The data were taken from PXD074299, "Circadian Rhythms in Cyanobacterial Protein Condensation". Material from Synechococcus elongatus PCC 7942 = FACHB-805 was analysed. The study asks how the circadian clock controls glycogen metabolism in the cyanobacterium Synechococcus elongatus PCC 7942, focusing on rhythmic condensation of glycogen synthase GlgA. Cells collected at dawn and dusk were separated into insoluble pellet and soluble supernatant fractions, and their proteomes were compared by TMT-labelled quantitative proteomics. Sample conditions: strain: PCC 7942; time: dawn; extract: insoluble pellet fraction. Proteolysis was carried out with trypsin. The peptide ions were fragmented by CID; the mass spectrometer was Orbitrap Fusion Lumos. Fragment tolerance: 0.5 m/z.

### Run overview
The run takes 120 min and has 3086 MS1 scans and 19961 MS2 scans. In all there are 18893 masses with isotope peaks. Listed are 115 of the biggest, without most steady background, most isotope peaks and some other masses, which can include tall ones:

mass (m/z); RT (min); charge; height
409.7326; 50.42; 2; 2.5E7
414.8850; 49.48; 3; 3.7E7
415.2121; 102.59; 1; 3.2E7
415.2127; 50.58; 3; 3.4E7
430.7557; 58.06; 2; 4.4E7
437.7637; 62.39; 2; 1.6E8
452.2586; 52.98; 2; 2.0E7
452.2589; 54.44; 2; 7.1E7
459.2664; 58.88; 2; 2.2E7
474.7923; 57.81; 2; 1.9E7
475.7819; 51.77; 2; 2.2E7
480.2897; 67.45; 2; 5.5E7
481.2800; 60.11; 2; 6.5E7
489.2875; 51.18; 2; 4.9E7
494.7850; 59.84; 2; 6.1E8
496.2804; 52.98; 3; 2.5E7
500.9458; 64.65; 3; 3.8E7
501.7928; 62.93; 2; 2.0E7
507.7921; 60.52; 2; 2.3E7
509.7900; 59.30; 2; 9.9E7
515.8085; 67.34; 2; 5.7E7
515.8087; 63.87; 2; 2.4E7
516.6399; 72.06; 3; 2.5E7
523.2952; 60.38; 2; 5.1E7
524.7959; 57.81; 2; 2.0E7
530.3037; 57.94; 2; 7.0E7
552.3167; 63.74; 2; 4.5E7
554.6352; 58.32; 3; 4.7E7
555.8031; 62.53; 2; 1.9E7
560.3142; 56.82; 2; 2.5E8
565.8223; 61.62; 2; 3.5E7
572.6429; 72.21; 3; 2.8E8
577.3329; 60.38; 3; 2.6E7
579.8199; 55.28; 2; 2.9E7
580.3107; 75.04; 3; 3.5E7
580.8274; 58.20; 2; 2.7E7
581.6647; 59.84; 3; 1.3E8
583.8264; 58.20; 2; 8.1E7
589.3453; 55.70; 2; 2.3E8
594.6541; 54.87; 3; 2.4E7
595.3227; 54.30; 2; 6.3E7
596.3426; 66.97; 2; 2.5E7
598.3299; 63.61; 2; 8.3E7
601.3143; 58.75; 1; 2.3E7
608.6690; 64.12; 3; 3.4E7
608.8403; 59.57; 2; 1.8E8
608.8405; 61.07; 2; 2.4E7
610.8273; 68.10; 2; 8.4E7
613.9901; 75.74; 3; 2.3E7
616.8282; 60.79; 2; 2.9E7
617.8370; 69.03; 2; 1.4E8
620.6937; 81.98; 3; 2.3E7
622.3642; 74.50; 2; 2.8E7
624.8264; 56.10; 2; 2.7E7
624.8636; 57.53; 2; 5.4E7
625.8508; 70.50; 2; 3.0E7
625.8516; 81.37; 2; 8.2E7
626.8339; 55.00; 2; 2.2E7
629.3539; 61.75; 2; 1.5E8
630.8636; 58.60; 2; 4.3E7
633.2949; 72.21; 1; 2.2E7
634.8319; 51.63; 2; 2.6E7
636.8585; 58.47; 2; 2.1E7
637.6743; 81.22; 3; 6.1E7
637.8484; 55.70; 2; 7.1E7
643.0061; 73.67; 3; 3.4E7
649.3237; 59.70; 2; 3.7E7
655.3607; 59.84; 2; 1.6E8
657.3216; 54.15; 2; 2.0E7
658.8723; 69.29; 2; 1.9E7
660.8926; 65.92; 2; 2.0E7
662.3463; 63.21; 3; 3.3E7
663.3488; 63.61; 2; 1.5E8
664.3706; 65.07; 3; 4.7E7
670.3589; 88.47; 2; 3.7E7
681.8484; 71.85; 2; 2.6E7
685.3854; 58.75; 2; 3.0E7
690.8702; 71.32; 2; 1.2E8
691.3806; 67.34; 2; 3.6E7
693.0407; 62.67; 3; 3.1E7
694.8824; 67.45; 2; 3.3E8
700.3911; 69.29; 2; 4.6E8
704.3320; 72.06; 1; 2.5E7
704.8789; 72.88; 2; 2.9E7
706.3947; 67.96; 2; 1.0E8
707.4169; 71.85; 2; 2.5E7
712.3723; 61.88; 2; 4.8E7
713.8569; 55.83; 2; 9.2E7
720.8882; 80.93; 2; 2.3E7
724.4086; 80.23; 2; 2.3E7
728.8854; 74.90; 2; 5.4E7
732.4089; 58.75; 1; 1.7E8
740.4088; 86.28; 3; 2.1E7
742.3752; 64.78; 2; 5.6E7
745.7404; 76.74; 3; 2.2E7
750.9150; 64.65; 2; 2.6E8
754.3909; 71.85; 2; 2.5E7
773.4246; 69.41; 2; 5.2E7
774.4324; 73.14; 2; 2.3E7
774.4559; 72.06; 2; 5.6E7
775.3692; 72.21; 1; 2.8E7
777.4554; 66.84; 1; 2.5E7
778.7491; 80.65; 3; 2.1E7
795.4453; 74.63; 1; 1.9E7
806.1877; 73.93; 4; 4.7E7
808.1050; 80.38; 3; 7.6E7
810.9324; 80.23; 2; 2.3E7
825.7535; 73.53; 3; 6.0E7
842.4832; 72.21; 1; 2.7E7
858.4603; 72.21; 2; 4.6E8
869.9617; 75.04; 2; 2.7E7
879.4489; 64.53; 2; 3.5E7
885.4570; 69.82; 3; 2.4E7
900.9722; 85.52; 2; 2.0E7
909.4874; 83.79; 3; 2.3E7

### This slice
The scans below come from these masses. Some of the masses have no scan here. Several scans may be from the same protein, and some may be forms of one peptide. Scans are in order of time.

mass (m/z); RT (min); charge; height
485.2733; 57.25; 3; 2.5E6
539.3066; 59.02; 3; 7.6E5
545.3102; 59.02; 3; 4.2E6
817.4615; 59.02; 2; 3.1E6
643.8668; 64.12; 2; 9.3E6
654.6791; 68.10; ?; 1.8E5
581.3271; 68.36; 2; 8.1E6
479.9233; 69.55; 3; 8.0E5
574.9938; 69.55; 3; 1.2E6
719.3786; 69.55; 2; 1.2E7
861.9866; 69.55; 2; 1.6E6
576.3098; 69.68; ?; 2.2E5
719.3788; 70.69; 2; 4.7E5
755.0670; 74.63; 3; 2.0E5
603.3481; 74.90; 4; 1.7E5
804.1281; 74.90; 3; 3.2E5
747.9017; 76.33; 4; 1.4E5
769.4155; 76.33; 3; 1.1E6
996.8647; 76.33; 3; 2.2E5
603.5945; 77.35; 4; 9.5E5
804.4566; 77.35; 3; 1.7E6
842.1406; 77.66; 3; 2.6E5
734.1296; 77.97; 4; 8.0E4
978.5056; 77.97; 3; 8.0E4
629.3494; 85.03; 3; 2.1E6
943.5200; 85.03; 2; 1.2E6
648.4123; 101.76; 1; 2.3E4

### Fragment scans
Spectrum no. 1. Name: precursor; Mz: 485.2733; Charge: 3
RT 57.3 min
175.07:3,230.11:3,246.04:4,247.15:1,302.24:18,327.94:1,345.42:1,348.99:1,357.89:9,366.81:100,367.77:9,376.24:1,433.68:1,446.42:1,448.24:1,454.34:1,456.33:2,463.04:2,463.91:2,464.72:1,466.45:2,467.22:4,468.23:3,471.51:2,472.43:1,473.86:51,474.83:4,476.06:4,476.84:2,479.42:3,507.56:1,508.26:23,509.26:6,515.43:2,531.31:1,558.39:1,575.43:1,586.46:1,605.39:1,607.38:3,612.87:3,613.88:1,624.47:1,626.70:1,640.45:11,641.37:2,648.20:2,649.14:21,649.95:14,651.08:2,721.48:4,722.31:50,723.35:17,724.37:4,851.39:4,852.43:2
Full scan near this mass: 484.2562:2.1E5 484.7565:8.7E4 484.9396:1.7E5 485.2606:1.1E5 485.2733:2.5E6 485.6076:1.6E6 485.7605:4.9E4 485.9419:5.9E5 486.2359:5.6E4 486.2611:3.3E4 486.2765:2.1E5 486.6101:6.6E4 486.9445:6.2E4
Matched peaks:
| m/z | ion |
|---|---|
| 175.07 | y1 |
| 302.24 | y3^2 |
| 357.89 | y4-H2O^2 |
| 366.81 | y4^2 |
| 473.86 | y6^2 |
| 479.42 | p-H2O^3 |
| 508.26 | b2 |
| 509.26 | b2 13C |
| 607.38 | b3 |
| 640.45 | b7^2 |
| 722.31 | b4 |
| 723.35 | b4 13C |
| 851.39 | b5 |
| 852.43 | b5 13C |
Proposed sequence: [+229.1629]-YDVDEAK[+229.1629]R - secure, 99%
From: DNA-directed RNA polymerase subunit beta (rpoB, Q31N17)

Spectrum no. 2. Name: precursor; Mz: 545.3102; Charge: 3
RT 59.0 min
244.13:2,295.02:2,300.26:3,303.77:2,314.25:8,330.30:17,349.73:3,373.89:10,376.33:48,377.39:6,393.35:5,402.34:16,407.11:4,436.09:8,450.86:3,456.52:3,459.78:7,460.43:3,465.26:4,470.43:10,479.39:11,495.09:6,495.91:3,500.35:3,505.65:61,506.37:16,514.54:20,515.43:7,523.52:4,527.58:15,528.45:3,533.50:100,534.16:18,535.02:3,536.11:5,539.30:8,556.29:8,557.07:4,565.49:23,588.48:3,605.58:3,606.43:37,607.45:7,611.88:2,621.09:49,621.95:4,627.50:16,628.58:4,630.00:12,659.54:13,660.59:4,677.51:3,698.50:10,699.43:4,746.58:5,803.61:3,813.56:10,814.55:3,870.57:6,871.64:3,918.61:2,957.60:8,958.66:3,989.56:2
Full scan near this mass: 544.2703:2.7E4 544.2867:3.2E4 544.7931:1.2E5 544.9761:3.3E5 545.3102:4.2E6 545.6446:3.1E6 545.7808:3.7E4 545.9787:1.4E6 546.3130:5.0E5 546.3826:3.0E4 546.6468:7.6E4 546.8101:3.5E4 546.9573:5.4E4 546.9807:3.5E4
Matched peaks:
| m/z | ion |
|---|---|
| 303.77 | y3^2 |
| 376.33 | y1 |
| 377.39 | y1 13C |
| 402.34 | y6-H2O^2 |
| 436.09 | b7^2 |
| 470.43 | b8-H2O^2 |
| 479.39 | b8^2 |
| 514.54 | b3 |
| 515.43 | b3 13C |
| 539.30 | p-H2O^3 |
| 565.49 | b10^2 |
| 588.48 | y3-H2O |
| 606.43 | y3 |
| 607.45 | y3 13C |
| 621.09 | b11-H2O^2 |
| 627.50 | b4 |
| 628.58 | b4 13C |
| 630.00 | b11^2 |
| 659.54 | y4-H2O |
| 660.59 | y4-H2O 13C |
| 677.51 | y4 |
| 698.50 | b5 |
| 699.43 | b5 13C |
| 746.58 | y5-H2O |
| 813.56 | b6 |
| 814.55 | b6 13C |
| 870.57 | b7 |
| 871.64 | b7 13C |
| 957.60 | b8 |
| 958.66 | b8 13C |
| 989.56 | y8-H2O |
Proposed sequence: [+229.1629]-GQVIADGSATEK[+229.1629] - secure, 99%
From: DNA-directed RNA polymerase subunit beta (rpoB, Q31N17)

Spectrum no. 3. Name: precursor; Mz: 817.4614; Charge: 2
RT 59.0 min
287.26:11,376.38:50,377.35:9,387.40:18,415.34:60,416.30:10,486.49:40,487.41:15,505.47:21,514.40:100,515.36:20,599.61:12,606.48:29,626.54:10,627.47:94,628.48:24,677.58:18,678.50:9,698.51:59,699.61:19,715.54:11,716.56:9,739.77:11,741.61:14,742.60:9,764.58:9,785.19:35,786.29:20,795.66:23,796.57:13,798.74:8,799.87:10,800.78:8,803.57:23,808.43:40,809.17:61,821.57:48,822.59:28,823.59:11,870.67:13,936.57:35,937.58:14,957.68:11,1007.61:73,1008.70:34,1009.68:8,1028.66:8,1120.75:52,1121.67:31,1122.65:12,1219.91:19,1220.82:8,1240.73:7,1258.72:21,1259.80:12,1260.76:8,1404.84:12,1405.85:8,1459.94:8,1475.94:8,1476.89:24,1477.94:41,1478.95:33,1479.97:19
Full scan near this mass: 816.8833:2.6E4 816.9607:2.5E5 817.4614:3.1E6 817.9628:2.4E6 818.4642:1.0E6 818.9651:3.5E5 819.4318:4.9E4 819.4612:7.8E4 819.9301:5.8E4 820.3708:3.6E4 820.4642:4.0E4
The same neutral mass as scan 2, in a different charge state and at about the same time. The peaks in common include scan 2's b3, b4, b5, b7, b8, y1, y3 and y4.
Matched peaks:
| m/z | ion |
|---|---|
| 287.26 | b1 |
| 376.38 | y1 |
| 377.35 | y1 13C |
| 387.40 | a2 |
| 415.34 | b2 |
| 416.30 | b2 13C |
| 486.49 | a3 |
| 505.47 | y2 |
| 514.40 | b3 |
| 515.36 | b3 13C |
| 606.48 | y3 |
| 627.47 | b4 |
| 628.48 | b4 13C |
| 677.58 | y4 |
| 678.50 | y4 13C |
| 698.51 | b5 |
| 699.61 | b5 13C |
| 764.58 | y5 |
| 803.57 | y6-H2O |
| 808.43 | p-H2O^2 |
| 821.57 | y6 |
| 822.59 | y6 13C |
| 870.67 | b7 |
| 936.57 | y7 |
| 937.58 | y7 13C |
| 957.68 | b8 |
| 1007.61 | y8 |
| 1008.70 | y8 13C |
| 1028.66 | b9 |
| 1120.75 | y9 |
| 1121.67 | y9 13C |
| 1240.73 | b11-H2O |
| 1258.72 | b11 |
| 1259.80 | b11 13C |
Proposed sequence: [+229.1629]-GQVIADGSATEK[+229.1629] - secure, 99%
From: DNA-directed RNA polymerase subunit beta (rpoB, Q31N17)

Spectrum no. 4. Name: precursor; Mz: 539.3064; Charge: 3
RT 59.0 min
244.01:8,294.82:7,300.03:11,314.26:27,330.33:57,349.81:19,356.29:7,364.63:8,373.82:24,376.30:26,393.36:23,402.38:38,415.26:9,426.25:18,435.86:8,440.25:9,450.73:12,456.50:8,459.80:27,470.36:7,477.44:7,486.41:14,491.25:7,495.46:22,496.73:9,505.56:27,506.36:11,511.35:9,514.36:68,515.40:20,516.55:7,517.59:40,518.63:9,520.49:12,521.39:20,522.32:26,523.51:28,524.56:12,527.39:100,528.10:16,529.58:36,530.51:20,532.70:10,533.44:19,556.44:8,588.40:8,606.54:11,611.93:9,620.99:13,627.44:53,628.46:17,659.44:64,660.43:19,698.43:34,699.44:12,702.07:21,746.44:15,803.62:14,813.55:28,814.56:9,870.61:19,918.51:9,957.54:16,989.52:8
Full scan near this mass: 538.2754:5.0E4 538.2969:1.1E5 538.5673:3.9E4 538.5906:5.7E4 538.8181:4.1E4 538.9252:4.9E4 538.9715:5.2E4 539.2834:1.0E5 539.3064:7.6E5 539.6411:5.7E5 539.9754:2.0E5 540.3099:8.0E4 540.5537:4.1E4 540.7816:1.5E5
Compared with scan 3, this peptide measures about 18.01 Da lighter. Recurring here: scan 3's b2, b3, b4, b5, b7, b8 and y1. Shifted by that mass: that scan's y3 to 588.40, y4 to 659.44, y5 to 746.44, y6 to 803.62, y7 to 918.51.
Matched peaks:
| m/z | ion |
|---|---|
| 294.82 | y3^2 |
| 330.33 | y4^2 |
| 373.82 | y5^2 |
| 376.30 | y1 |
| 402.38 | y6^2 |
| 415.26 | b2 |
| 435.86 | b7^2 |
| 459.80 | y7^2 |
| 470.36 | b8-H2O^2 |
| 486.41 | a3 or y8-H2O^2 |
| 495.46 | y8^2 |
| 514.36 | b3 |
| 515.40 | b3 13C |
| 533.44 | p-H2O^3 |
| 556.44 | b10^2 |
| 588.40 | y3 |
| 620.99 | b11^2 |
| 627.44 | b4 |
| 628.46 | b4 13C |
| 659.44 | y4 |
| 660.43 | y4 13C |
| 698.43 | b5 |
| 699.44 | b5 13C |
| 746.44 | y5 |
| 803.62 | y6 |
| 813.55 | b6 |
| 814.56 | b6 13C |
| 870.61 | b7 |
| 918.51 | y7 |
| 957.54 | b8 |
| 989.52 | y8 |
Proposed sequence: [+229.1629]-GQVIADGSAT[-18.0106]EK[+229.1629] - favoured, 70% or [+229.1629]-GQVIADGS[-18.0106]ATEK[+229.1629] - outside chance, 10% or [+229.1629]-GQVIADGSATE[-18.0106]K[+229.1629] - outside chance, 10%
Too few site-determining ions to place the modification firmly.
From: DNA-directed RNA polymerase subunit beta (rpoB, Q31N17)

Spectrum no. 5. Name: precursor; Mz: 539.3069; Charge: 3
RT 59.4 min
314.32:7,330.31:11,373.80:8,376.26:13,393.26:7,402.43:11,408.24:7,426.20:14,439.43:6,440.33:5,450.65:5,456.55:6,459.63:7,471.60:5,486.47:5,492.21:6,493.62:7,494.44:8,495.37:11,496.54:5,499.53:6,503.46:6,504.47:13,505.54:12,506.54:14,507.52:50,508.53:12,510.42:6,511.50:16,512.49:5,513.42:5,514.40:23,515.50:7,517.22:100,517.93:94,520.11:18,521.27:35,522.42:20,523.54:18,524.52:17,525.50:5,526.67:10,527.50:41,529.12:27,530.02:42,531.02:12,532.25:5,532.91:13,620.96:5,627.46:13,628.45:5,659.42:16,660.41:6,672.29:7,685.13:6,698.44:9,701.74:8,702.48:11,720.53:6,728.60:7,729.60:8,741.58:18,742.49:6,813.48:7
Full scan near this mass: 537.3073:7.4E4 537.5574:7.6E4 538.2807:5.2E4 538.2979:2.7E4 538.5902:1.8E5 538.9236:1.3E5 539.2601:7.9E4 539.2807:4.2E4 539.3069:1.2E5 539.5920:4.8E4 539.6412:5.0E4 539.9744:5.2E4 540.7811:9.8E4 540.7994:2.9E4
Matched peaks:
| m/z | ion |
|---|---|
| 330.31 | y4^2 |
| 376.26 | y1 |
| 402.43 | y6^2 |
| 495.37 | y8^2 |
| 514.40 | b3 |
| 515.50 | b3 13C |
| 627.46 | b4 |
| 628.45 | b4 13C |
| 659.42 | y4 |
| 660.41 | y4 13C |
| 698.44 | b5 |
| 813.48 | b6 |
Proposed sequence: [+229.1629]-GQVIADGSAT[-18.0106]EK[+229.1629] - outside chance, 30% or [+229.1629]-GQVIADGS[-18.0106]ATEK[+229.1629] - outside chance, 5%
Too few site-determining ions to place the modification firmly.
From: DNA-directed RNA polymerase subunit beta (rpoB, Q31N17), if the peptide is right

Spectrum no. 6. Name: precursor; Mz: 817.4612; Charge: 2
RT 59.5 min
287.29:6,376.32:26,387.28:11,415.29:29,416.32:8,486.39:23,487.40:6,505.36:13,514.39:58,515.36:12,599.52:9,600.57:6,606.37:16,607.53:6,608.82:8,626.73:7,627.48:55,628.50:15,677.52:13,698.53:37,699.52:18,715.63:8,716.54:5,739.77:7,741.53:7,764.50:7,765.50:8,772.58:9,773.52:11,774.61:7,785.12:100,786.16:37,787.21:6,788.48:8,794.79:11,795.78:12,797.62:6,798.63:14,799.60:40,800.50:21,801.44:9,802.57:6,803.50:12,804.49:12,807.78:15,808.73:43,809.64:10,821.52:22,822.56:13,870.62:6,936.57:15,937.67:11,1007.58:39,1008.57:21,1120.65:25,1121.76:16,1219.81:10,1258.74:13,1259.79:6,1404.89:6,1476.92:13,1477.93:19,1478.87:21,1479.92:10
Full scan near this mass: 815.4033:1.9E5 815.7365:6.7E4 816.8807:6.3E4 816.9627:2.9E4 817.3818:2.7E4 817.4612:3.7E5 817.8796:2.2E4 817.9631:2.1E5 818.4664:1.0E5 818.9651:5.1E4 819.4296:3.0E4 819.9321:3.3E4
The same precursor as scan 3 and at about the same time. Recurring here: that scan's y2, y3, y4, y5, y6, y7, y8 and y9.
Matched peaks:
| m/z | ion |
|---|---|
| 287.29 | b1 |
| 376.32 | y1 |
| 387.28 | a2 |
| 415.29 | b2 |
| 416.32 | b2 13C |
| 486.39 | a3 |
| 505.36 | y2 |
| 514.39 | b3 |
| 515.36 | b3 13C |
| 599.52 | a4 |
| 606.37 | y3 |
| 607.53 | y3 13C |
| 627.48 | b4 |
| 628.50 | b4 13C |
| 677.52 | y4 |
| 698.53 | b5 |
| 699.52 | b5 13C |
| 764.50 | y5 |
| 803.50 | y6-H2O |
| 804.49 | y6-NH3 |
| 808.73 | p-H2O^2 |
| 821.52 | y6 |
| 822.56 | y6 13C |
| 870.62 | b7 |
| 936.57 | y7 |
| 937.67 | y7 13C |
| 1007.58 | y8 |
| 1008.57 | y8 13C |
| 1120.65 | y9 |
| 1121.76 | y9 13C |
| 1219.81 | y10 |
| 1258.74 | b11 |
| 1259.79 | b11 13C |
Proposed sequence: [+229.1629]-GQVIADGSATEK[+229.1629] - secure, 99%
From: DNA-directed RNA polymerase subunit beta (rpoB, Q31N17)

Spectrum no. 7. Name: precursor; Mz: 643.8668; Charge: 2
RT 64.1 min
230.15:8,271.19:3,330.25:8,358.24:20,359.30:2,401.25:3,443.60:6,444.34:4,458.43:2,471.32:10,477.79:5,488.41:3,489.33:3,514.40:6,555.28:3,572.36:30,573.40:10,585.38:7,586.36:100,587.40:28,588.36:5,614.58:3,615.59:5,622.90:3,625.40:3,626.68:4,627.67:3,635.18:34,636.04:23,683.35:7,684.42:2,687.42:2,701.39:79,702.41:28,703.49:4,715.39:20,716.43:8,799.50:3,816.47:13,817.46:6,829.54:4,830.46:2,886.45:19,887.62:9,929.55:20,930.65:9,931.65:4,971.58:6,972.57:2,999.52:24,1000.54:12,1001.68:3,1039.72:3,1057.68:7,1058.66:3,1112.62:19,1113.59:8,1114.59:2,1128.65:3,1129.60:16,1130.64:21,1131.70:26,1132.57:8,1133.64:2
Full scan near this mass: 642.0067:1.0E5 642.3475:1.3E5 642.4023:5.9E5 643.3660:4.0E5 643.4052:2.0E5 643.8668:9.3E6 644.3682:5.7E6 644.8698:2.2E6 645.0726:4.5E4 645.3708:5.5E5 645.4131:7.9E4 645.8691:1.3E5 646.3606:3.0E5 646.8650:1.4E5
Matched peaks:
| m/z | ion |
|---|---|
| 230.15 | y4^2 |
| 271.19 | y2-NH3 |
| 330.25 | a1 |
| 358.24 | b1 |
| 359.30 | b1 13C |
| 401.25 | y3 |
| 458.43 | y4 |
| 471.32 | b2 |
| 555.28 | y5-NH3 |
| 572.36 | y5 |
| 573.40 | y5 13C |
| 586.36 | b3 |
| 587.40 | b3 13C |
| 635.18 | p-H2O^2 |
| 683.35 | y6-H2O |
| 687.42 | a4 |
| 701.39 | y6 |
| 702.41 | y6 13C |
| 715.39 | b4 |
| 716.43 | b4 13C |
| 799.50 | y7-NH3 |
| 816.47 | y7 |
| 817.46 | y7 13C |
| 829.54 | b5 |
| 830.46 | b5 13C |
| 886.45 | b6 |
| 887.62 | b6 13C |
| 929.55 | y8 |
| 930.65 | y8 13C |
| 971.58 | a7 |
| 999.52 | b7 |
| 1000.54 | b7 13C |
| 1112.62 | b8 |
| 1113.59 | b8 13C |
Proposed sequence: [+229.1629]-QLDENGIIR - secure, 99%
From: DNA-directed RNA polymerase subunit beta (rpoB, Q31N17)

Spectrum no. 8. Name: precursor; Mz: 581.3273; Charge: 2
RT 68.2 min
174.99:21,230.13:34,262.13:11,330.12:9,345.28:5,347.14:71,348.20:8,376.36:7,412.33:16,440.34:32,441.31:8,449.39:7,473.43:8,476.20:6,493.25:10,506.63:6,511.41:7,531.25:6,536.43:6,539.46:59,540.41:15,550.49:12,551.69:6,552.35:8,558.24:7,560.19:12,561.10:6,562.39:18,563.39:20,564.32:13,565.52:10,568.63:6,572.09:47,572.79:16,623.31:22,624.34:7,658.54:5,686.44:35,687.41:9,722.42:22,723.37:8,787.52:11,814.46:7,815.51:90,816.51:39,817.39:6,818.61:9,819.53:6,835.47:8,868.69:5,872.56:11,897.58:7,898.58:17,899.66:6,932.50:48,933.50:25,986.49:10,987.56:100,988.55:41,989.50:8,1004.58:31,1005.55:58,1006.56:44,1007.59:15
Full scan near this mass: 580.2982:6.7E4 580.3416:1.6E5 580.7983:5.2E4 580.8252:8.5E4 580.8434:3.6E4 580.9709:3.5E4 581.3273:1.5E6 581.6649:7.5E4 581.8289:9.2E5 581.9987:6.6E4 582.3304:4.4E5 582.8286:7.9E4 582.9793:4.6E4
Matched peaks:
| m/z | ion |
|---|---|
| 174.99 | y1 |
| 330.12 | y3-NH3 |
| 347.14 | y3 |
| 412.33 | a2 |
| 440.34 | b2 |
| 441.31 | b2 13C |
| 476.20 | y4 |
| 511.41 | a3 |
| 539.46 | b3 |
| 540.41 | b3 13C |
| 572.09 | p-H2O^2 |
| 623.31 | y5 |
| 624.34 | y5 13C |
| 658.54 | a4 |
| 686.44 | b4 |
| 687.41 | b4 13C |
| 722.42 | y6 |
| 723.37 | y6 13C |
| 787.52 | a5 |
| 815.51 | b5 |
| 816.51 | b5 13C |
| 835.47 | y7 |
| 872.56 | b6 |
| 987.56 | b7 |
| 988.55 | b7 13C |
Proposed sequence: [+229.1629]-PIVFEGDR - secure, 99%
From: DNA-directed RNA polymerase subunit beta (rpoB, Q31N17)

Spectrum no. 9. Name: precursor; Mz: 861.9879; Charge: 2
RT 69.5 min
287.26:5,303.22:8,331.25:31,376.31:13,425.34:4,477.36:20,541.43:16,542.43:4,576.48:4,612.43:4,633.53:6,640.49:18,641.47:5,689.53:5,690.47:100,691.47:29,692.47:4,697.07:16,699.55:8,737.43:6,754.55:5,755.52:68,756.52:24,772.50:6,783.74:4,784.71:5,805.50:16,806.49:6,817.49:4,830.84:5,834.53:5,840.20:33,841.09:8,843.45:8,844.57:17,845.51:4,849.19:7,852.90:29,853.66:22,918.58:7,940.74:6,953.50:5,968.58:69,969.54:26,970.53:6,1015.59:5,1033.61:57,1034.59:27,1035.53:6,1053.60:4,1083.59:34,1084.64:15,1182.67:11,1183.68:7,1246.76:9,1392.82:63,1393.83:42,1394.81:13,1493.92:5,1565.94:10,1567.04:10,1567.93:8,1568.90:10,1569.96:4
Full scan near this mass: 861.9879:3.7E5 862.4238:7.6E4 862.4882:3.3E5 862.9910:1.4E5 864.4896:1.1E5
Matched peaks:
| m/z | ion |
|---|---|
| 303.22 | a1 |
| 331.25 | b1 |
| 376.31 | y1 |
| 477.36 | y2 |
| 541.43 | b3 |
| 576.48 | y3 |
| 612.43 | a4 |
| 633.53 | y4 |
| 640.49 | b4 |
| 641.47 | b4 13C |
| 690.47 | y5 |
| 691.47 | y5 13C |
| 697.07 | y11^2 |
| 737.43 | b5-H2O |
| 755.52 | b5 |
| 756.52 | b5 13C |
| 805.50 | y6 |
| 806.49 | y6 13C |
| 852.90 | p-H2O^2 |
| 918.58 | b6 |
| 968.58 | y7 |
| 969.54 | y7 13C |
| 1015.59 | b7-H2O |
| 1033.61 | b7 |
| 1034.59 | b7 13C |
| 1083.59 | y8 |
| 1084.64 | y8 13C |
| 1182.67 | y9 |
| 1183.68 | y9 13C |
| 1246.76 | b10 |
| 1392.82 | y11 |
| 1393.83 | y11 13C |
Proposed sequence: [+229.1629]-TPLVDYDGGVTK[+229.1629] - secure, 99%
From: Oxalate decarboxylase (Synpcc7942_2388, Q31KK1)

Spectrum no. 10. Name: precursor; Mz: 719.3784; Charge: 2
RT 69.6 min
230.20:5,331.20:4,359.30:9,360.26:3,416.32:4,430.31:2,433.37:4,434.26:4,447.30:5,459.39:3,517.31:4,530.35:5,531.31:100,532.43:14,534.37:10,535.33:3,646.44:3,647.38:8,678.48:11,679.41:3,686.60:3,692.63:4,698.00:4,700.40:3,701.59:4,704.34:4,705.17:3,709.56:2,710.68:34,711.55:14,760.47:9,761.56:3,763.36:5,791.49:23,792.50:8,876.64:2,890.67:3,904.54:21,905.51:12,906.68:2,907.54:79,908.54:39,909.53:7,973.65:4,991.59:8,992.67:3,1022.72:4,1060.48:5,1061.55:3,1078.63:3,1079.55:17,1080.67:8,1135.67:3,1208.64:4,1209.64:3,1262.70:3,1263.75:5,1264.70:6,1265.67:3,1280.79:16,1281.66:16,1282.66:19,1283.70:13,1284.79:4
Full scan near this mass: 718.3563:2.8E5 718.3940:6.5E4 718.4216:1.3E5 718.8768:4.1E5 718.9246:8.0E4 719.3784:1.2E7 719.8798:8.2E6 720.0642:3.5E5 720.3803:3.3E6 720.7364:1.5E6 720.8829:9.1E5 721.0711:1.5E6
Matched peaks:
| m/z | ion |
|---|---|
| 331.20 | a1 |
| 359.30 | b1 |
| 360.26 | y3 |
| 416.32 | b2 |
| 430.31 | y4-NH3 |
| 447.30 | y4 |
| 517.31 | y5-NH3 |
| 531.31 | b3 |
| 532.43 | b3 13C |
| 534.37 | y5 |
| 535.33 | y5 13C |
| 647.38 | y6 |
| 678.48 | b4 |
| 679.41 | b4 13C |
| 710.68 | p-H2O^2 |
| 760.47 | y7 |
| 761.56 | y7 13C |
| 791.49 | b5 |
| 792.50 | b5 13C |
| 904.54 | b6 |
| 905.51 | b6 13C |
| 907.54 | y8 |
| 908.54 | y8 13C |
| 973.65 | b7-H2O |
| 991.59 | b7 |
| 992.67 | b7 13C |
| 1022.72 | y9 |
| 1078.63 | b8 |
| 1079.55 | y10 |
| 1080.67 | y10 13C |
| 1135.67 | b9 |
| 1263.75 | b10 |
Proposed sequence: [+229.1629]-EGDFLLSSGQR - secure, 99%
From: Orotate phosphoribosyltransferase (pyrE, Q31JZ7)

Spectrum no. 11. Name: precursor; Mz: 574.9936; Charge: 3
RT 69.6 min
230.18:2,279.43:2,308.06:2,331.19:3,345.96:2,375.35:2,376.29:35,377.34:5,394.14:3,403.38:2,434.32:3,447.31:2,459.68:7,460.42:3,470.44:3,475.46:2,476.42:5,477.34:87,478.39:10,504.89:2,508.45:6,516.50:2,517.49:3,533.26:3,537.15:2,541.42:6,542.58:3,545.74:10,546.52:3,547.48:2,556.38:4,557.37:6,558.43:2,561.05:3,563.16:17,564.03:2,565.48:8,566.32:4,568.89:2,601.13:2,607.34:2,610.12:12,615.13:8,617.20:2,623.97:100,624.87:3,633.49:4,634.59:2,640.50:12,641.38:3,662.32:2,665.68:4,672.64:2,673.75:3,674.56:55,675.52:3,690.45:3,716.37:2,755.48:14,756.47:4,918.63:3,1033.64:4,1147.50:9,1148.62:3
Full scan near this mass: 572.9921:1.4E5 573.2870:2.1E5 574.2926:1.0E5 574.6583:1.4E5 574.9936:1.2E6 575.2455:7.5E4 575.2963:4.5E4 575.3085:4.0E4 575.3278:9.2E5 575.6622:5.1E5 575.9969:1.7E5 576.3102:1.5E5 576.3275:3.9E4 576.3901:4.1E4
The same neutral mass as scan 9, at another charge and at about the same time. Shared peaks include that scan's b4, b5, b6, b7, y1, y2, y4 and y5.
Matched peaks:
| m/z | ion |
|---|---|
| 331.19 | b1 |
| 376.29 | y1 |
| 377.34 | y1 13C |
| 477.34 | y2 |
| 478.39 | y2 13C |
| 508.45 | b7-H2O^2 |
| 517.49 | b7^2 |
| 541.42 | b3 |
| 545.74 | b8^2 |
| 565.48 | b9-H2O^2 |
| 615.13 | b10-H2O^2 |
| 623.97 | b10^2 |
| 633.49 | y4 |
| 634.59 | y4 13C |
| 640.50 | b4 |
| 641.38 | b4 13C |
| 674.56 | b11^2 |
| 690.45 | y5 |
| 755.48 | b5 |
| 756.47 | b5 13C |
| 918.63 | b6 |
| 1033.64 | b7 |
| 1147.50 | b9 |
| 1148.62 | b9 13C |
Proposed sequence: [+229.1629]-TPLVDYDGGVTK[+229.1629] - secure, 99%
From: Oxalate decarboxylase (Synpcc7942_2388, Q31KK1)

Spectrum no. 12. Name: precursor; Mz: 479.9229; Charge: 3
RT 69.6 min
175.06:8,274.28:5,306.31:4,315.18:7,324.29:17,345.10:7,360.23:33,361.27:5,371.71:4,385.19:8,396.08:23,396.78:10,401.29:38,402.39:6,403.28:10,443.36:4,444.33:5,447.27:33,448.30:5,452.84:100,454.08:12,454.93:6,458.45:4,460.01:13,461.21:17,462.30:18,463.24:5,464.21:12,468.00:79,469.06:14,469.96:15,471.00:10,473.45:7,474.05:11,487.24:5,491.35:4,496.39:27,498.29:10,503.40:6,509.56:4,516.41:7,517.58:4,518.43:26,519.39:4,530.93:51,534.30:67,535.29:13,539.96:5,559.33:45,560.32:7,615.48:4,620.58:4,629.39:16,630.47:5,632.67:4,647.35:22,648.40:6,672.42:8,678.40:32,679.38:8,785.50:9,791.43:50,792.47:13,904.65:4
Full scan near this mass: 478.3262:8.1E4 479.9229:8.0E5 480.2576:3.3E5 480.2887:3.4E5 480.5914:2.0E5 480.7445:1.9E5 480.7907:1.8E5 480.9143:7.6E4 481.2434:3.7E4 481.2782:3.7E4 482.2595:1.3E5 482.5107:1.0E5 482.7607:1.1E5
The same neutral mass as scan 10, at another charge and at about the same time. The peaks in common include that scan's b4, b5, b6, y3, y4, y5 and y6.
Matched peaks:
| m/z | ion |
|---|---|
| 175.06 | y1 |
| 324.29 | y6^2 |
| 360.23 | y3 |
| 361.27 | y3 13C |
| 447.27 | y4 |
| 448.30 | y4 13C |
| 452.84 | b6^2 |
| 474.05 | p-H2O^3 |
| 487.24 | b7-H2O^2 |
| 496.39 | b7^2 |
| 530.93 | b8-H2O^2 |
| 534.30 | y5 |
| 535.29 | y5 13C |
| 539.96 | b8^2 |
| 559.33 | b9-H2O^2 |
| 629.39 | y6-H2O |
| 630.47 | y6-H2O 13C |
| 647.35 | y6 |
| 648.40 | y6 13C |
| 678.40 | b4 |
| 679.38 | b4 13C |
| 791.43 | b5 |
| 792.47 | b5 13C |
| 904.65 | b6 |
Proposed sequence: [+229.1629]-EGDFLLSSGQR - secure, 99%
From: Orotate phosphoribosyltransferase (pyrE, Q31JZ7)

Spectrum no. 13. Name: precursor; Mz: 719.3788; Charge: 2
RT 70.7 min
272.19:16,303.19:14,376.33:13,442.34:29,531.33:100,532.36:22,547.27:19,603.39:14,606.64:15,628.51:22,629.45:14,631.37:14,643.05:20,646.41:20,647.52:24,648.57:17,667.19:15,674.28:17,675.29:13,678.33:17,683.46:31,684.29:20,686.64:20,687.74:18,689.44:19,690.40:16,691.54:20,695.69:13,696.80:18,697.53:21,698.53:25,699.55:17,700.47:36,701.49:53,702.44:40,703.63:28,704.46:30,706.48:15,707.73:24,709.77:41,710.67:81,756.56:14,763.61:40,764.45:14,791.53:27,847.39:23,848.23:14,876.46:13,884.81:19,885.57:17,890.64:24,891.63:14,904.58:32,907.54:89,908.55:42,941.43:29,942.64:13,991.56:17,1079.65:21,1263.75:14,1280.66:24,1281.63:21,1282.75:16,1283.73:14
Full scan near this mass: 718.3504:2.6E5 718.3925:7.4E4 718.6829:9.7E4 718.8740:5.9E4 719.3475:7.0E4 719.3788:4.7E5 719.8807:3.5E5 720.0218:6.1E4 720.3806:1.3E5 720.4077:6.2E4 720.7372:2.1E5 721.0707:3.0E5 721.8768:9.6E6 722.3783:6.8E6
Same precursor as scan 10. Shared peaks include that scan's b4, b5, b6, b7, b10, y6, y8 and y10.
Matched peaks:
| m/z | ion |
|---|---|
| 303.19 | y2 |
| 531.33 | b3 |
| 532.36 | b3 13C |
| 647.52 | y6 |
| 678.33 | b4 |
| 710.67 | p-H2O^2 |
| 791.53 | b5 |
| 904.58 | b6 |
| 907.54 | y8 |
| 908.55 | y8 13C |
| 991.56 | b7 |
| 1079.65 | y10 |
| 1263.75 | b10 |
Proposed sequence: [+229.1629]-EGDFLLSSGQR - secure, 99%
From: Orotate phosphoribosyltransferase (pyrE, Q31JZ7)

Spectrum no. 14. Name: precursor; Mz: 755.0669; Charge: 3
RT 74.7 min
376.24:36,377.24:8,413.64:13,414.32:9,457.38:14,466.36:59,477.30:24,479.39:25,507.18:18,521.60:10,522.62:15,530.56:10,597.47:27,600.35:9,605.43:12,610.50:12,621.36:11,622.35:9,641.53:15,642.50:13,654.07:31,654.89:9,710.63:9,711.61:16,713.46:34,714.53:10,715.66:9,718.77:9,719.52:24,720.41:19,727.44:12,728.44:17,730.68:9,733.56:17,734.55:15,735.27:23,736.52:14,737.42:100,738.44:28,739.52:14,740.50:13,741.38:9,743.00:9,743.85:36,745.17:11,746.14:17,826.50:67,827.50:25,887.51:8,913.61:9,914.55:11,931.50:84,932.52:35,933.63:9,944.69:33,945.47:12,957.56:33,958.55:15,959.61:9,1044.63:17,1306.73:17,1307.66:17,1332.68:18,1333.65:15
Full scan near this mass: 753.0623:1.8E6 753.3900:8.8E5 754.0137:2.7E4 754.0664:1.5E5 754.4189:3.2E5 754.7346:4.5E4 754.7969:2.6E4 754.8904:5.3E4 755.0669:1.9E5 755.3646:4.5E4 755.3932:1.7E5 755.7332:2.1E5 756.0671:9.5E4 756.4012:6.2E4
Matched peaks:
| m/z | ion |
|---|---|
| 376.24 | y1 |
| 377.24 | y1 13C |
| 466.36 | y6^2 |
| 477.30 | y2 |
| 600.35 | b4 |
| 605.43 | y3 |
| 610.50 | y8^2 |
| 654.07 | y9^2 |
| 713.46 | b5 |
| 714.53 | b5 13C |
| 719.52 | y10^2 |
| 720.41 | y4 |
| 826.50 | b6 |
| 827.50 | b6 13C |
| 931.50 | y6 |
| 932.52 | y6 13C |
| 944.69 | b15^2 |
| 957.56 | b7 |
| 958.55 | b7 13C |
| 1044.63 | b8 |
| 1306.73 | y9 |
| 1307.66 | y9 13C |
| 1332.68 | b10 |
| 1333.65 | b10 13C |
Proposed sequence: [+229.1629]-GEALLIMSC[+57.0215]QPNDQTK[+229.1629] - secure, 99%
From: Transcriptional regulator, GntR family (Synpcc7942_0090, Q31S47)

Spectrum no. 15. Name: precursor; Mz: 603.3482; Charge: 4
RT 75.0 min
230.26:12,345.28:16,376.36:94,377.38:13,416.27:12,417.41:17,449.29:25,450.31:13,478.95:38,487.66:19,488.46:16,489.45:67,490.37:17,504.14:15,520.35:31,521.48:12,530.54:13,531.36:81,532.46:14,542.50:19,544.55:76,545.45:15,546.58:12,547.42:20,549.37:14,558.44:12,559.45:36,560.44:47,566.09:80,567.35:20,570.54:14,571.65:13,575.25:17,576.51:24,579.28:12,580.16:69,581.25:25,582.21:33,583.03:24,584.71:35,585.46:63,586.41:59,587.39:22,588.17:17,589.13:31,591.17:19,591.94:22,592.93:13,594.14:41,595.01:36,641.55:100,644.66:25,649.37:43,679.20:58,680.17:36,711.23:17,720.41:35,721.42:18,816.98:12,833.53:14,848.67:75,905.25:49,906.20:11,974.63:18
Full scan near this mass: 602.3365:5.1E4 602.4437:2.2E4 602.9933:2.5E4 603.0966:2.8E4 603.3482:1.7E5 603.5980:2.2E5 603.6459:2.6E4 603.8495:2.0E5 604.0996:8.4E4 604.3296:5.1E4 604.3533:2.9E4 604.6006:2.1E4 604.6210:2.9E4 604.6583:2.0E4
Matched peaks:
| m/z | ion |
|---|---|
| 376.36 | y1 |
| 377.38 | y1 13C |
| 489.45 | y2 |
| 490.37 | y2 13C |
| 547.42 | b9-H2O^2 |
| 848.67 | b15^2 |
| 905.25 | b16^2 |
| 974.63 | b8 |
Proposed sequence: [+229.1629]-GTESSAIVHDVQGNALILK[+229.1629] - probable, 90%
From: Uncharacterized protein (Synpcc7942_1434, Q31NA5)

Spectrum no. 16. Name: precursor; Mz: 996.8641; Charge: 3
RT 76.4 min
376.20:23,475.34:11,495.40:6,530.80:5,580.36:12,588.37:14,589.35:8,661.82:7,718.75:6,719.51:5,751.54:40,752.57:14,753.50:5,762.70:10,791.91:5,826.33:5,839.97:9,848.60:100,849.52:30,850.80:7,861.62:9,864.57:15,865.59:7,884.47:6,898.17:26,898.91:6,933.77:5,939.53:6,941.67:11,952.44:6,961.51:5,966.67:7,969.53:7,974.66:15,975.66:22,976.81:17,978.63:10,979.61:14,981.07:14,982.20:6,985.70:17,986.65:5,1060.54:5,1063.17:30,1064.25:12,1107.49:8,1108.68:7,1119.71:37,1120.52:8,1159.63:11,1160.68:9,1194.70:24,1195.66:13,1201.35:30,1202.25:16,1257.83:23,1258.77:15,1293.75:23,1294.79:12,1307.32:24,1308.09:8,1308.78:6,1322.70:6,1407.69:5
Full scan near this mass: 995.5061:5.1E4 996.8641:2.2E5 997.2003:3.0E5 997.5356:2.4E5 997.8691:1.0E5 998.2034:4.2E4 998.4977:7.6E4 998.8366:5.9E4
Matched peaks:
| m/z | ion |
|---|---|
| 376.20 | y1 |
| 475.34 | y2 |
| 495.40 | b7^2 |
| 530.80 | b8^2 |
| 580.36 | b9^2 |
| 588.37 | y3 |
| 661.82 | b10^2 |
| 751.54 | y4 |
| 752.57 | y4 13C |
| 762.70 | b12^2 |
| 848.60 | b14^2 |
| 864.57 | y5 |
| 865.59 | y5 13C |
| 898.17 | b15^2 |
| 941.67 | b16^2 |
| 961.51 | a7 |
| 974.66 | y6-H2O |
| 975.66 | y6-NH3 |
| 976.81 | y6-NH3 13C |
| 1060.54 | b8 |
| 1063.17 | b18^2 |
| 1119.71 | b19^2 |
| 1159.63 | b9 |
| 1160.68 | b9 13C |
| 1194.70 | y8 |
| 1195.66 | y8 13C |
| 1201.35 | b20^2 |
| 1257.83 | b21^2 |
| 1293.75 | y9 |
| 1294.79 | y9 13C |
| 1307.32 | b22^2 |
| 1322.70 | b10 |
Proposed sequence: [+229.1629]-RQFAAGEAVYNSGDVSDQLYLVK[+229.1629] - secure, 99%
From: Cyclic nucleotide-binding domain (cNMP-BD) protein (Synpcc7942_0235, Q31RQ2)

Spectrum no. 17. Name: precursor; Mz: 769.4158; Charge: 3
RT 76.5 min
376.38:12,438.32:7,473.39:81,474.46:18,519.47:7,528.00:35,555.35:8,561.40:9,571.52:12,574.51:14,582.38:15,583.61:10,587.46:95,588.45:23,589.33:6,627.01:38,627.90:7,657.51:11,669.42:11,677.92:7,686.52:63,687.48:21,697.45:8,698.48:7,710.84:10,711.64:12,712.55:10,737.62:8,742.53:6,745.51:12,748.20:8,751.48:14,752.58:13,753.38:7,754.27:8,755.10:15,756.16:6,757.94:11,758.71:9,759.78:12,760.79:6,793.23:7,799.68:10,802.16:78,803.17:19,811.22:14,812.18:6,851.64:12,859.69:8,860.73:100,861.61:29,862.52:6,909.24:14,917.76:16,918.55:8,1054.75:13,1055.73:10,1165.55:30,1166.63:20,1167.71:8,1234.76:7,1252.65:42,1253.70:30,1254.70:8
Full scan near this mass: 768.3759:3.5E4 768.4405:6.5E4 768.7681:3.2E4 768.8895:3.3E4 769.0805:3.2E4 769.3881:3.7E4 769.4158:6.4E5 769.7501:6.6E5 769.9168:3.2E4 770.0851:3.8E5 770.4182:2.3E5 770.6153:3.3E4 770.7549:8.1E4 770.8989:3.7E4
Matched peaks:
| m/z | ion |
|---|---|
| 376.38 | y1 |
| 473.39 | y2 |
| 474.46 | y2 13C |
| 528.00 | y8^2 |
| 561.40 | b3 |
| 571.52 | y9^2 |
| 574.51 | b9-H2O^2 |
| 587.46 | y3 |
| 588.45 | y3 13C |
| 627.01 | b10^2 |
| 686.52 | y4 |
| 687.48 | y4 13C |
| 710.84 | b12^2 |
| 745.51 | b13-H2O^2 or b5-H2O |
| 799.68 | y5 |
| 802.16 | b14-H2O^2 |
| 811.22 | b14^2 |
| 851.64 | b15-H2O^2 |
| 860.73 | b15^2 |
| 917.76 | b16^2 |
| 1054.75 | y8 |
| 1055.73 | y8 13C |
| 1165.55 | b9 |
| 1166.63 | b9 13C |
| 1252.65 | b10 |
| 1253.70 | b10 13C |
Proposed sequence: [+229.1629]-MTVSDSDSLSPASLVNPK[+229.1629] - secure, 99%
From: DNA-directed RNA polymerase subunit beta (rpoB, Q31N17)

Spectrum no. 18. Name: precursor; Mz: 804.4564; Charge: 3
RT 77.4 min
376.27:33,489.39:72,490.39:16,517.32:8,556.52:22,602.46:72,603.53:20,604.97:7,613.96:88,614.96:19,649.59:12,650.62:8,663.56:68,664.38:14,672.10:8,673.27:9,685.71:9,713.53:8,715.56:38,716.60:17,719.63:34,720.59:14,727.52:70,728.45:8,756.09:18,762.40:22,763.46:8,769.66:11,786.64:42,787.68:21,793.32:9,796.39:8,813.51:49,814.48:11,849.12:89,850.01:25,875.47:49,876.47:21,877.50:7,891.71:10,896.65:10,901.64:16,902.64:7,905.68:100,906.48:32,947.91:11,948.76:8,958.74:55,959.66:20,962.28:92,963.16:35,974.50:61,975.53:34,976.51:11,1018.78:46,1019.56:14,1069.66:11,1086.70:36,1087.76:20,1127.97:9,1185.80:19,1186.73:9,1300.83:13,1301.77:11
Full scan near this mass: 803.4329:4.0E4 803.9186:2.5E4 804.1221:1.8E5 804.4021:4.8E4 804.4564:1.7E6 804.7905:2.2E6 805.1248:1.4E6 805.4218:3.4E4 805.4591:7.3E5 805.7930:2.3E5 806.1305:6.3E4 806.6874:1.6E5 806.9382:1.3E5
Relative to scan 15, the neutral mass is about 0.98 Da heavier. Recurring here: that scan's b8, b15^2, b16^2, y1 and y2.
Matched peaks:
| m/z | ion |
|---|---|
| 376.27 | y1 |
| 489.39 | y2 |
| 490.39 | y2 13C |
| 517.32 | b3 |
| 556.52 | b9^2 |
| 602.46 | y3 |
| 603.53 | y3 13C |
| 604.97 | b10-H2O^2 |
| 613.96 | b10^2 |
| 663.56 | b11^2 |
| 673.27 | b5-H2O |
| 715.56 | y4 |
| 716.60 | y4 13C |
| 719.63 | y11^2 |
| 727.52 | b12^2 |
| 756.09 | b13^2 |
| 762.40 | b6 |
| 763.46 | b6 13C |
| 786.64 | y5 |
| 787.68 | y5 13C |
| 813.51 | b14^2 |
| 849.12 | b15^2 |
| 875.47 | b7 |
| 876.47 | b7 13C |
| 896.65 | b16-H2O^2 |
| 901.64 | y6 |
| 902.64 | y6 13C |
| 905.68 | b16^2 |
| 947.91 | y16^2 |
| 958.74 | y7 |
| 959.66 | y7 13C |
| 962.28 | b17^2 |
| 974.50 | b8 |
| 975.53 | b8 13C |
| 1018.78 | b18^2 |
| 1069.66 | y8-NH3 |
| 1086.70 | y8 |
| 1087.76 | y8 13C |
| 1185.80 | y9 |
| 1186.73 | y9 13C |
| 1300.83 | y10 |
| 1301.77 | y10 13C |
Proposed sequence: [+229.1629]-GTESSAIVHDVQGN[+0.9840]ALILK[+229.1629] - secure, 99%
From: Uncharacterized protein (Synpcc7942_1434, Q31NA5)

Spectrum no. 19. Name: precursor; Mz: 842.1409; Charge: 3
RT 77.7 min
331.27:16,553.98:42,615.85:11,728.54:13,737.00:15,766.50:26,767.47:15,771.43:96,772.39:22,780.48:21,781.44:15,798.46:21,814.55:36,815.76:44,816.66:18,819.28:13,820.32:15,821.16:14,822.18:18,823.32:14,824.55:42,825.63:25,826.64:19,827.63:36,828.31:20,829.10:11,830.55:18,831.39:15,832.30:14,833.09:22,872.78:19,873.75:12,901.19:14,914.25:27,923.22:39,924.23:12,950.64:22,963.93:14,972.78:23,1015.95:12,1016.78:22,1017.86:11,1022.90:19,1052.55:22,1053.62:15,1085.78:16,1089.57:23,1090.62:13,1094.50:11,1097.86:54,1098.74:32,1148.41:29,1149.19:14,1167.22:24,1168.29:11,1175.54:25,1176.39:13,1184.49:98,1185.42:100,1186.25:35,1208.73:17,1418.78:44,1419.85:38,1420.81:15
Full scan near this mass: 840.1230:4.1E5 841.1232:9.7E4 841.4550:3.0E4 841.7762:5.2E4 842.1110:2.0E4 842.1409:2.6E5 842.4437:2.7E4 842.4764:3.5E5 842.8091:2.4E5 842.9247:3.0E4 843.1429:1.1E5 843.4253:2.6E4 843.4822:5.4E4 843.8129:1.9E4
Matched peaks:
| m/z | ion |
|---|---|
| 331.27 | b1 |
| 553.98 | b8^2 |
| 737.00 | b12^2 |
| 766.50 | b5 |
| 767.47 | b5 13C |
| 771.43 | b13-H2O^2 |
| 780.48 | b13^2 |
| 815.76 | b14^2 |
| 872.78 | b15^2 |
| 914.25 | b16-H2O^2 |
| 923.22 | b16^2 |
| 950.64 | b7 |
| 972.78 | b17^2 |
| 1052.55 | y10 |
| 1053.62 | y10 13C |
| 1094.50 | b20^2 |
| 1097.86 | y21^2 |
| 1208.73 | y12 |
| 1418.78 | y14 |
| 1419.85 | y14 13C |
Proposed sequence: [+229.1629]-TYGTNAIRPIGVSAITVVGSYR - secure, 99%
From: Uncharacterized protein (Synpcc7942_1434, Q31NA5)

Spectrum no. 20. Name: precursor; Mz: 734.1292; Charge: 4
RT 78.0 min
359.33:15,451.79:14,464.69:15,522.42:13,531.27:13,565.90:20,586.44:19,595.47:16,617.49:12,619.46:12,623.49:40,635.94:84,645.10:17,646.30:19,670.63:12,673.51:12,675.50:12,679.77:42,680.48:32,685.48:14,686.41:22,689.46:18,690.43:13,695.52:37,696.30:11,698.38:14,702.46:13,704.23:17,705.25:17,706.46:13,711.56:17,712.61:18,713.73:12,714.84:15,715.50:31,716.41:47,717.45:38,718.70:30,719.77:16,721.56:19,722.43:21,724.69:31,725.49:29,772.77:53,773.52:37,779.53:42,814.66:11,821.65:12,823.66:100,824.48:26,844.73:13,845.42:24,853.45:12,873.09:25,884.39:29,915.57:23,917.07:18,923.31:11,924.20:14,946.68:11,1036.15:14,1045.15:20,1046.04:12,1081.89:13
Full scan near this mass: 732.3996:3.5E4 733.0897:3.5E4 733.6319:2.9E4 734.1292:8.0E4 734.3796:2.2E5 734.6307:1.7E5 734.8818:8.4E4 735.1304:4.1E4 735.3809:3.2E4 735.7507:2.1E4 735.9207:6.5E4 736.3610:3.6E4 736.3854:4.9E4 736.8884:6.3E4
Matched peaks:
| m/z | ion |
|---|---|
| 359.33 | y1-NH3 or b4^2 |
| 623.49 | y8^2 |
| 635.94 | b10-H2O^2 |
| 645.10 | b10^2 |
| 646.30 | b3 |
| 675.50 | y3 |
| 695.52 | b11^2 |
| 772.77 | y4 or y10^2 |
| 779.53 | b12-H2O^2 |
| 823.66 | y11^2 |
| 845.42 | b5 |
| 873.09 | y12^2 |
| 1045.15 | y16^2 |
| 1081.89 | b17^2 |
Proposed sequence: [+229.1629]-C[+57.0215]QQAQGGETVTWIDSDRPWLK[+229.1629] - secure, 99%
From: Exoribonuclease II (Synpcc7942_1124, Q31P65)

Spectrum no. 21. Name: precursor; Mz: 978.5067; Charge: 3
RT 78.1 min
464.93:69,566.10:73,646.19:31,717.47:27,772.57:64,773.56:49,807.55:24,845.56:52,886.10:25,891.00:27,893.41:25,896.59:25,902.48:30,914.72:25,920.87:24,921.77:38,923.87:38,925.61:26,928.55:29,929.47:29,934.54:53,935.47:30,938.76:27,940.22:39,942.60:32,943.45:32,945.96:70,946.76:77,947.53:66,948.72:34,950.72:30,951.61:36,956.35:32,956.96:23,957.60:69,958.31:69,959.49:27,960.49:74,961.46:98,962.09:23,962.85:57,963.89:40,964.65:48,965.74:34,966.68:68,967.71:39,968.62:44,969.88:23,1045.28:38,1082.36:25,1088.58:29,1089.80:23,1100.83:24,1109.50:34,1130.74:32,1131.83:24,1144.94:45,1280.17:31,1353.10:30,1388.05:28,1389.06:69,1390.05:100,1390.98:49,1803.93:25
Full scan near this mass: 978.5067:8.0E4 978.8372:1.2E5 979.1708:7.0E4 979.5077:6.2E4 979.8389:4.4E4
Matched peaks:
| m/z | ion |
|---|---|
| 464.93 | y5^2 |
| 566.10 | y7^2 |
| 717.47 | b4 |
| 772.57 | y4 |
| 845.56 | b5 |
| 893.41 | b14-H2O^2 |
| 902.48 | b6 or b14^2 |
| 914.72 | y13-H2O^2 |
| 923.87 | y13^2 |
| 928.55 | y5 |
| 945.96 | b15^2 |
| 1045.28 | y16^2 |
| 1088.58 | b8 |
| 1109.50 | y17^2 |
| 1130.74 | y7 |
| 1131.83 | y7 13C |
| 1144.94 | y18^2 |
| 1803.93 | b14 |
Proposed sequence: [+229.1629]-C[+57.0215]QQAQGGETVTWIDSDRPWLK[+229.1629] - secure, 99%
From: Exoribonuclease II (Synpcc7942_1124, Q31P65)

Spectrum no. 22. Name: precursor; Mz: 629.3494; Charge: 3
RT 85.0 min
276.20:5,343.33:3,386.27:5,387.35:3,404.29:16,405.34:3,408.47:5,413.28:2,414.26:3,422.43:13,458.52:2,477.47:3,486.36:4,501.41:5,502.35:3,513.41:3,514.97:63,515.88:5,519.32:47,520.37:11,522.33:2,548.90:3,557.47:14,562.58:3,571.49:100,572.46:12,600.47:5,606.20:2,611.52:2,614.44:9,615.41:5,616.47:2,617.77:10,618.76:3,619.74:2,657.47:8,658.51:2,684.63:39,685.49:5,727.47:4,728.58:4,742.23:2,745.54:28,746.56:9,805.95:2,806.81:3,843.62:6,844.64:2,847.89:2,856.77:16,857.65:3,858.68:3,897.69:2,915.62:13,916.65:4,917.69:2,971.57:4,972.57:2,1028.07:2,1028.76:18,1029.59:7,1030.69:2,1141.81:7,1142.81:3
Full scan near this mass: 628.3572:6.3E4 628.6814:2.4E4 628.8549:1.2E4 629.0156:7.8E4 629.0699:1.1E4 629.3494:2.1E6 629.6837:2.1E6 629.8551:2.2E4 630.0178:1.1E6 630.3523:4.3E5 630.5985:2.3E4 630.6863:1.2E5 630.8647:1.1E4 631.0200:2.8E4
Matched peaks:
| m/z | ion |
|---|---|
| 276.20 | y2 |
| 343.33 | b1 |
| 404.29 | y3 |
| 405.34 | y3 13C |
| 422.43 | b6^2 |
| 486.36 | b7^2 |
| 501.41 | y4-H2O |
| 514.97 | b8^2 |
| 519.32 | y4 |
| 520.37 | y4 13C |
| 522.33 | y9^2 |
| 571.49 | b9^2 |
| 600.47 | b4 |
| 614.44 | y5-H2O |
| 657.47 | b5 |
| 658.51 | b5 13C |
| 684.63 | b11^2 |
| 727.47 | y6-H2O |
| 745.54 | y6 |
| 746.56 | y6 13C |
| 843.62 | b6 |
| 844.64 | b6 13C |
| 856.77 | b14^2 |
| 915.62 | y8 |
| 916.65 | y8 13C |
| 971.57 | b7 |
| 972.57 | b7 13C |
| 1028.76 | b8 |
| 1029.59 | b8 13C |
| 1141.81 | b9 |
| 1142.81 | b9 13C |
Proposed sequence: [+229.1629]-IAGEGWQGLLLDQTR - secure, 99%
From: Bile acid beta-glucosidase (Synpcc7942_0854, Q31PY5)

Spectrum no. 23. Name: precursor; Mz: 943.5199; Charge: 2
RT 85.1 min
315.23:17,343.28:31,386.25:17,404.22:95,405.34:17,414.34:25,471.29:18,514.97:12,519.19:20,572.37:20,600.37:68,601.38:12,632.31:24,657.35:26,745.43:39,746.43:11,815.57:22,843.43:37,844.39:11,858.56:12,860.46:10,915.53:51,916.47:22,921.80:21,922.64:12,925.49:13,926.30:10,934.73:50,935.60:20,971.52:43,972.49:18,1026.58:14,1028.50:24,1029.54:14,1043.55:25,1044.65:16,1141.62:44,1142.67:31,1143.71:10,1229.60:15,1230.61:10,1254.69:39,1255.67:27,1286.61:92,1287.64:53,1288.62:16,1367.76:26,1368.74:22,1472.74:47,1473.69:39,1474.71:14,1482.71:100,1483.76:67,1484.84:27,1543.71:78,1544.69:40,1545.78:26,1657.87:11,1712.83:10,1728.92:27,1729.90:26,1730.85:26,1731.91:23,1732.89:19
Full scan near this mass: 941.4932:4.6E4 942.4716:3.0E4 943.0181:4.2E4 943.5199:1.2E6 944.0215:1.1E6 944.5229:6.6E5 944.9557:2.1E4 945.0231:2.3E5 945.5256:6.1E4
Same neutral mass as scan 22, at another charge and at about the same time. Shared peaks include that scan's b6, b7, b8, b9, y3, y4, y6 and y8.
Matched peaks:
| m/z | ion |
|---|---|
| 315.23 | a1 |
| 343.28 | b1 |
| 386.25 | a2 or y3-H2O |
| 404.22 | y3 |
| 405.34 | y3 13C |
| 414.34 | b2 |
| 471.29 | b3 |
| 519.19 | y4 |
| 572.37 | a4 |
| 600.37 | b4 |
| 601.38 | b4 13C |
| 632.31 | y5 |
| 657.35 | b5 |
| 745.43 | y6 |
| 746.43 | y6 13C |
| 843.43 | b6 |
| 844.39 | b6 13C |
| 858.56 | y7 |
| 915.53 | y8 |
| 916.47 | y8 13C |
| 934.73 | p-H2O^2 |
| 971.52 | b7 |
| 972.49 | b7 13C |
| 1026.58 | y9-NH3 |
| 1028.50 | b8 |
| 1029.54 | b8 13C |
| 1043.55 | y9 |
| 1044.65 | y9 13C |
| 1141.62 | b9 |
| 1142.67 | b9 13C |
| 1229.60 | y10 |
| 1230.61 | y10 13C |
| 1254.69 | b10 |
| 1255.67 | b10 13C |
| 1286.61 | y11 |
| 1287.64 | y11 13C |
| 1367.76 | b11 |
| 1368.74 | b11 13C |
| 1472.74 | y13 |
| 1473.69 | y13 13C |
| 1482.71 | b12 |
| 1483.76 | b12 13C |
| 1543.71 | y14 |
| 1544.69 | y14 13C |
Proposed sequence: [+229.1629]-IAGEGWQGLLLDQTR - secure, 99%
From: Bile acid beta-glucosidase (Synpcc7942_0854, Q31PY5)

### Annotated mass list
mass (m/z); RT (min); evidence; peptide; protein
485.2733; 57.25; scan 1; [+229.1629]-YDVDEAK[+229.1629]R; rpoB
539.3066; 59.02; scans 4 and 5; [+229.1629]-GQVIADGSAT[-18.0106]EK[+229.1629] (site uncertain); rpoB
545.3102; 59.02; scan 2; [+229.1629]-GQVIADGSATEK[+229.1629]; rpoB
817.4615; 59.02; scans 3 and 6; [+229.1629]-GQVIADGSATEK[+229.1629]; rpoB
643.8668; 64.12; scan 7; [+229.1629]-QLDENGIIR; rpoB
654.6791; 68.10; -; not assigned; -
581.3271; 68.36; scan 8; [+229.1629]-PIVFEGDR; rpoB
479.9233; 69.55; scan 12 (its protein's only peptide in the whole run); [+229.1629]-EGDFLLSSGQR; pyrE (rests on one peptide)
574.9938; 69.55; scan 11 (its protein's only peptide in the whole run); [+229.1629]-TPLVDYDGGVTK[+229.1629]; Oxalate decarboxylase (Q31KK1) (rests on one peptide)
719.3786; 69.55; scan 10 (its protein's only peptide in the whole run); [+229.1629]-EGDFLLSSGQR; pyrE (rests on one peptide)
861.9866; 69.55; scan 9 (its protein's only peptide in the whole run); [+229.1629]-TPLVDYDGGVTK[+229.1629]; Oxalate decarboxylase (Q31KK1) (rests on one peptide)
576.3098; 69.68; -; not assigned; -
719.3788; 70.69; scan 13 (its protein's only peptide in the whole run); [+229.1629]-EGDFLLSSGQR; pyrE (rests on one peptide)
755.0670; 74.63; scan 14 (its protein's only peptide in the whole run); [+229.1629]-GEALLIMSC[+57.0215]QPNDQTK[+229.1629]; Transcriptional regulator, GntR family (Q31S47) (rests on one peptide)
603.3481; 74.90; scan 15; [+229.1629]-GTESSAIVHDVQGNALILK[+229.1629]; Uncharacterized protein (Q31NA5)
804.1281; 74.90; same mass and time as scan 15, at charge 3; [+229.1629]-GTESSAIVHDVQGNALILK[+229.1629]; Uncharacterized protein (Q31NA5)
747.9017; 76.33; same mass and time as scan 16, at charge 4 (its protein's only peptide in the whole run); [+229.1629]-RQFAAGEAVYNSGDVSDQLYLVK[+229.1629]; Cyclic nucleotide-binding domain (cNMP-BD) protein (Q31RQ2) (rests on one peptide)
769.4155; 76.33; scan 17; [+229.1629]-MTVSDSDSLSPASLVNPK[+229.1629]; rpoB
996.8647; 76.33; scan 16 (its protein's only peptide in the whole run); [+229.1629]-RQFAAGEAVYNSGDVSDQLYLVK[+229.1629]; Cyclic nucleotide-binding domain (cNMP-BD) protein (Q31RQ2) (rests on one peptide)
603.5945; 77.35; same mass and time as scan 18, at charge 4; [+229.1629]-GTESSAIVHDVQGN[+0.9840]ALILK[+229.1629]; Uncharacterized protein (Q31NA5)
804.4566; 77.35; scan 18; [+229.1629]-GTESSAIVHDVQGN[+0.9840]ALILK[+229.1629]; Uncharacterized protein (Q31NA5)
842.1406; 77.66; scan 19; [+229.1629]-TYGTNAIRPIGVSAITVVGSYR; Uncharacterized protein (Q31NA5)
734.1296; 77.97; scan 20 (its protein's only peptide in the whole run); [+229.1629]-C[+57.0215]QQAQGGETVTWIDSDRPWLK[+229.1629]; Exoribonuclease II (Q31P65) (rests on one peptide)
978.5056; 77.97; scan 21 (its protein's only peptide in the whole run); [+229.1629]-C[+57.0215]QQAQGGETVTWIDSDRPWLK[+229.1629]; Exoribonuclease II (Q31P65) (rests on one peptide)
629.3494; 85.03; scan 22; [+229.1629]-IAGEGWQGLLLDQTR; Bile acid beta-glucosidase (Q31PY5)
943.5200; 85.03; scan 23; [+229.1629]-IAGEGWQGLLLDQTR; Bile acid beta-glucosidase (Q31PY5)
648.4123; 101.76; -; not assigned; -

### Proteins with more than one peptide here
- Scans 1, 2, 3, 4, 6, 7, 8 and 17: 5 peptides of DNA-directed RNA polymerase subunit beta (rpoB, Q31N17). These scans cover residues 66-73, 340-357, 625-632, 636-647 and 720-728 of its 1100 residues. Scan 5 may belong here too.
- Scans 15, 18 and 19: 2 peptides of Uncharacterized protein (Synpcc7942_1434, Q31NA5). These scans cover residues 77-95 and 116-137 of its 199 residues.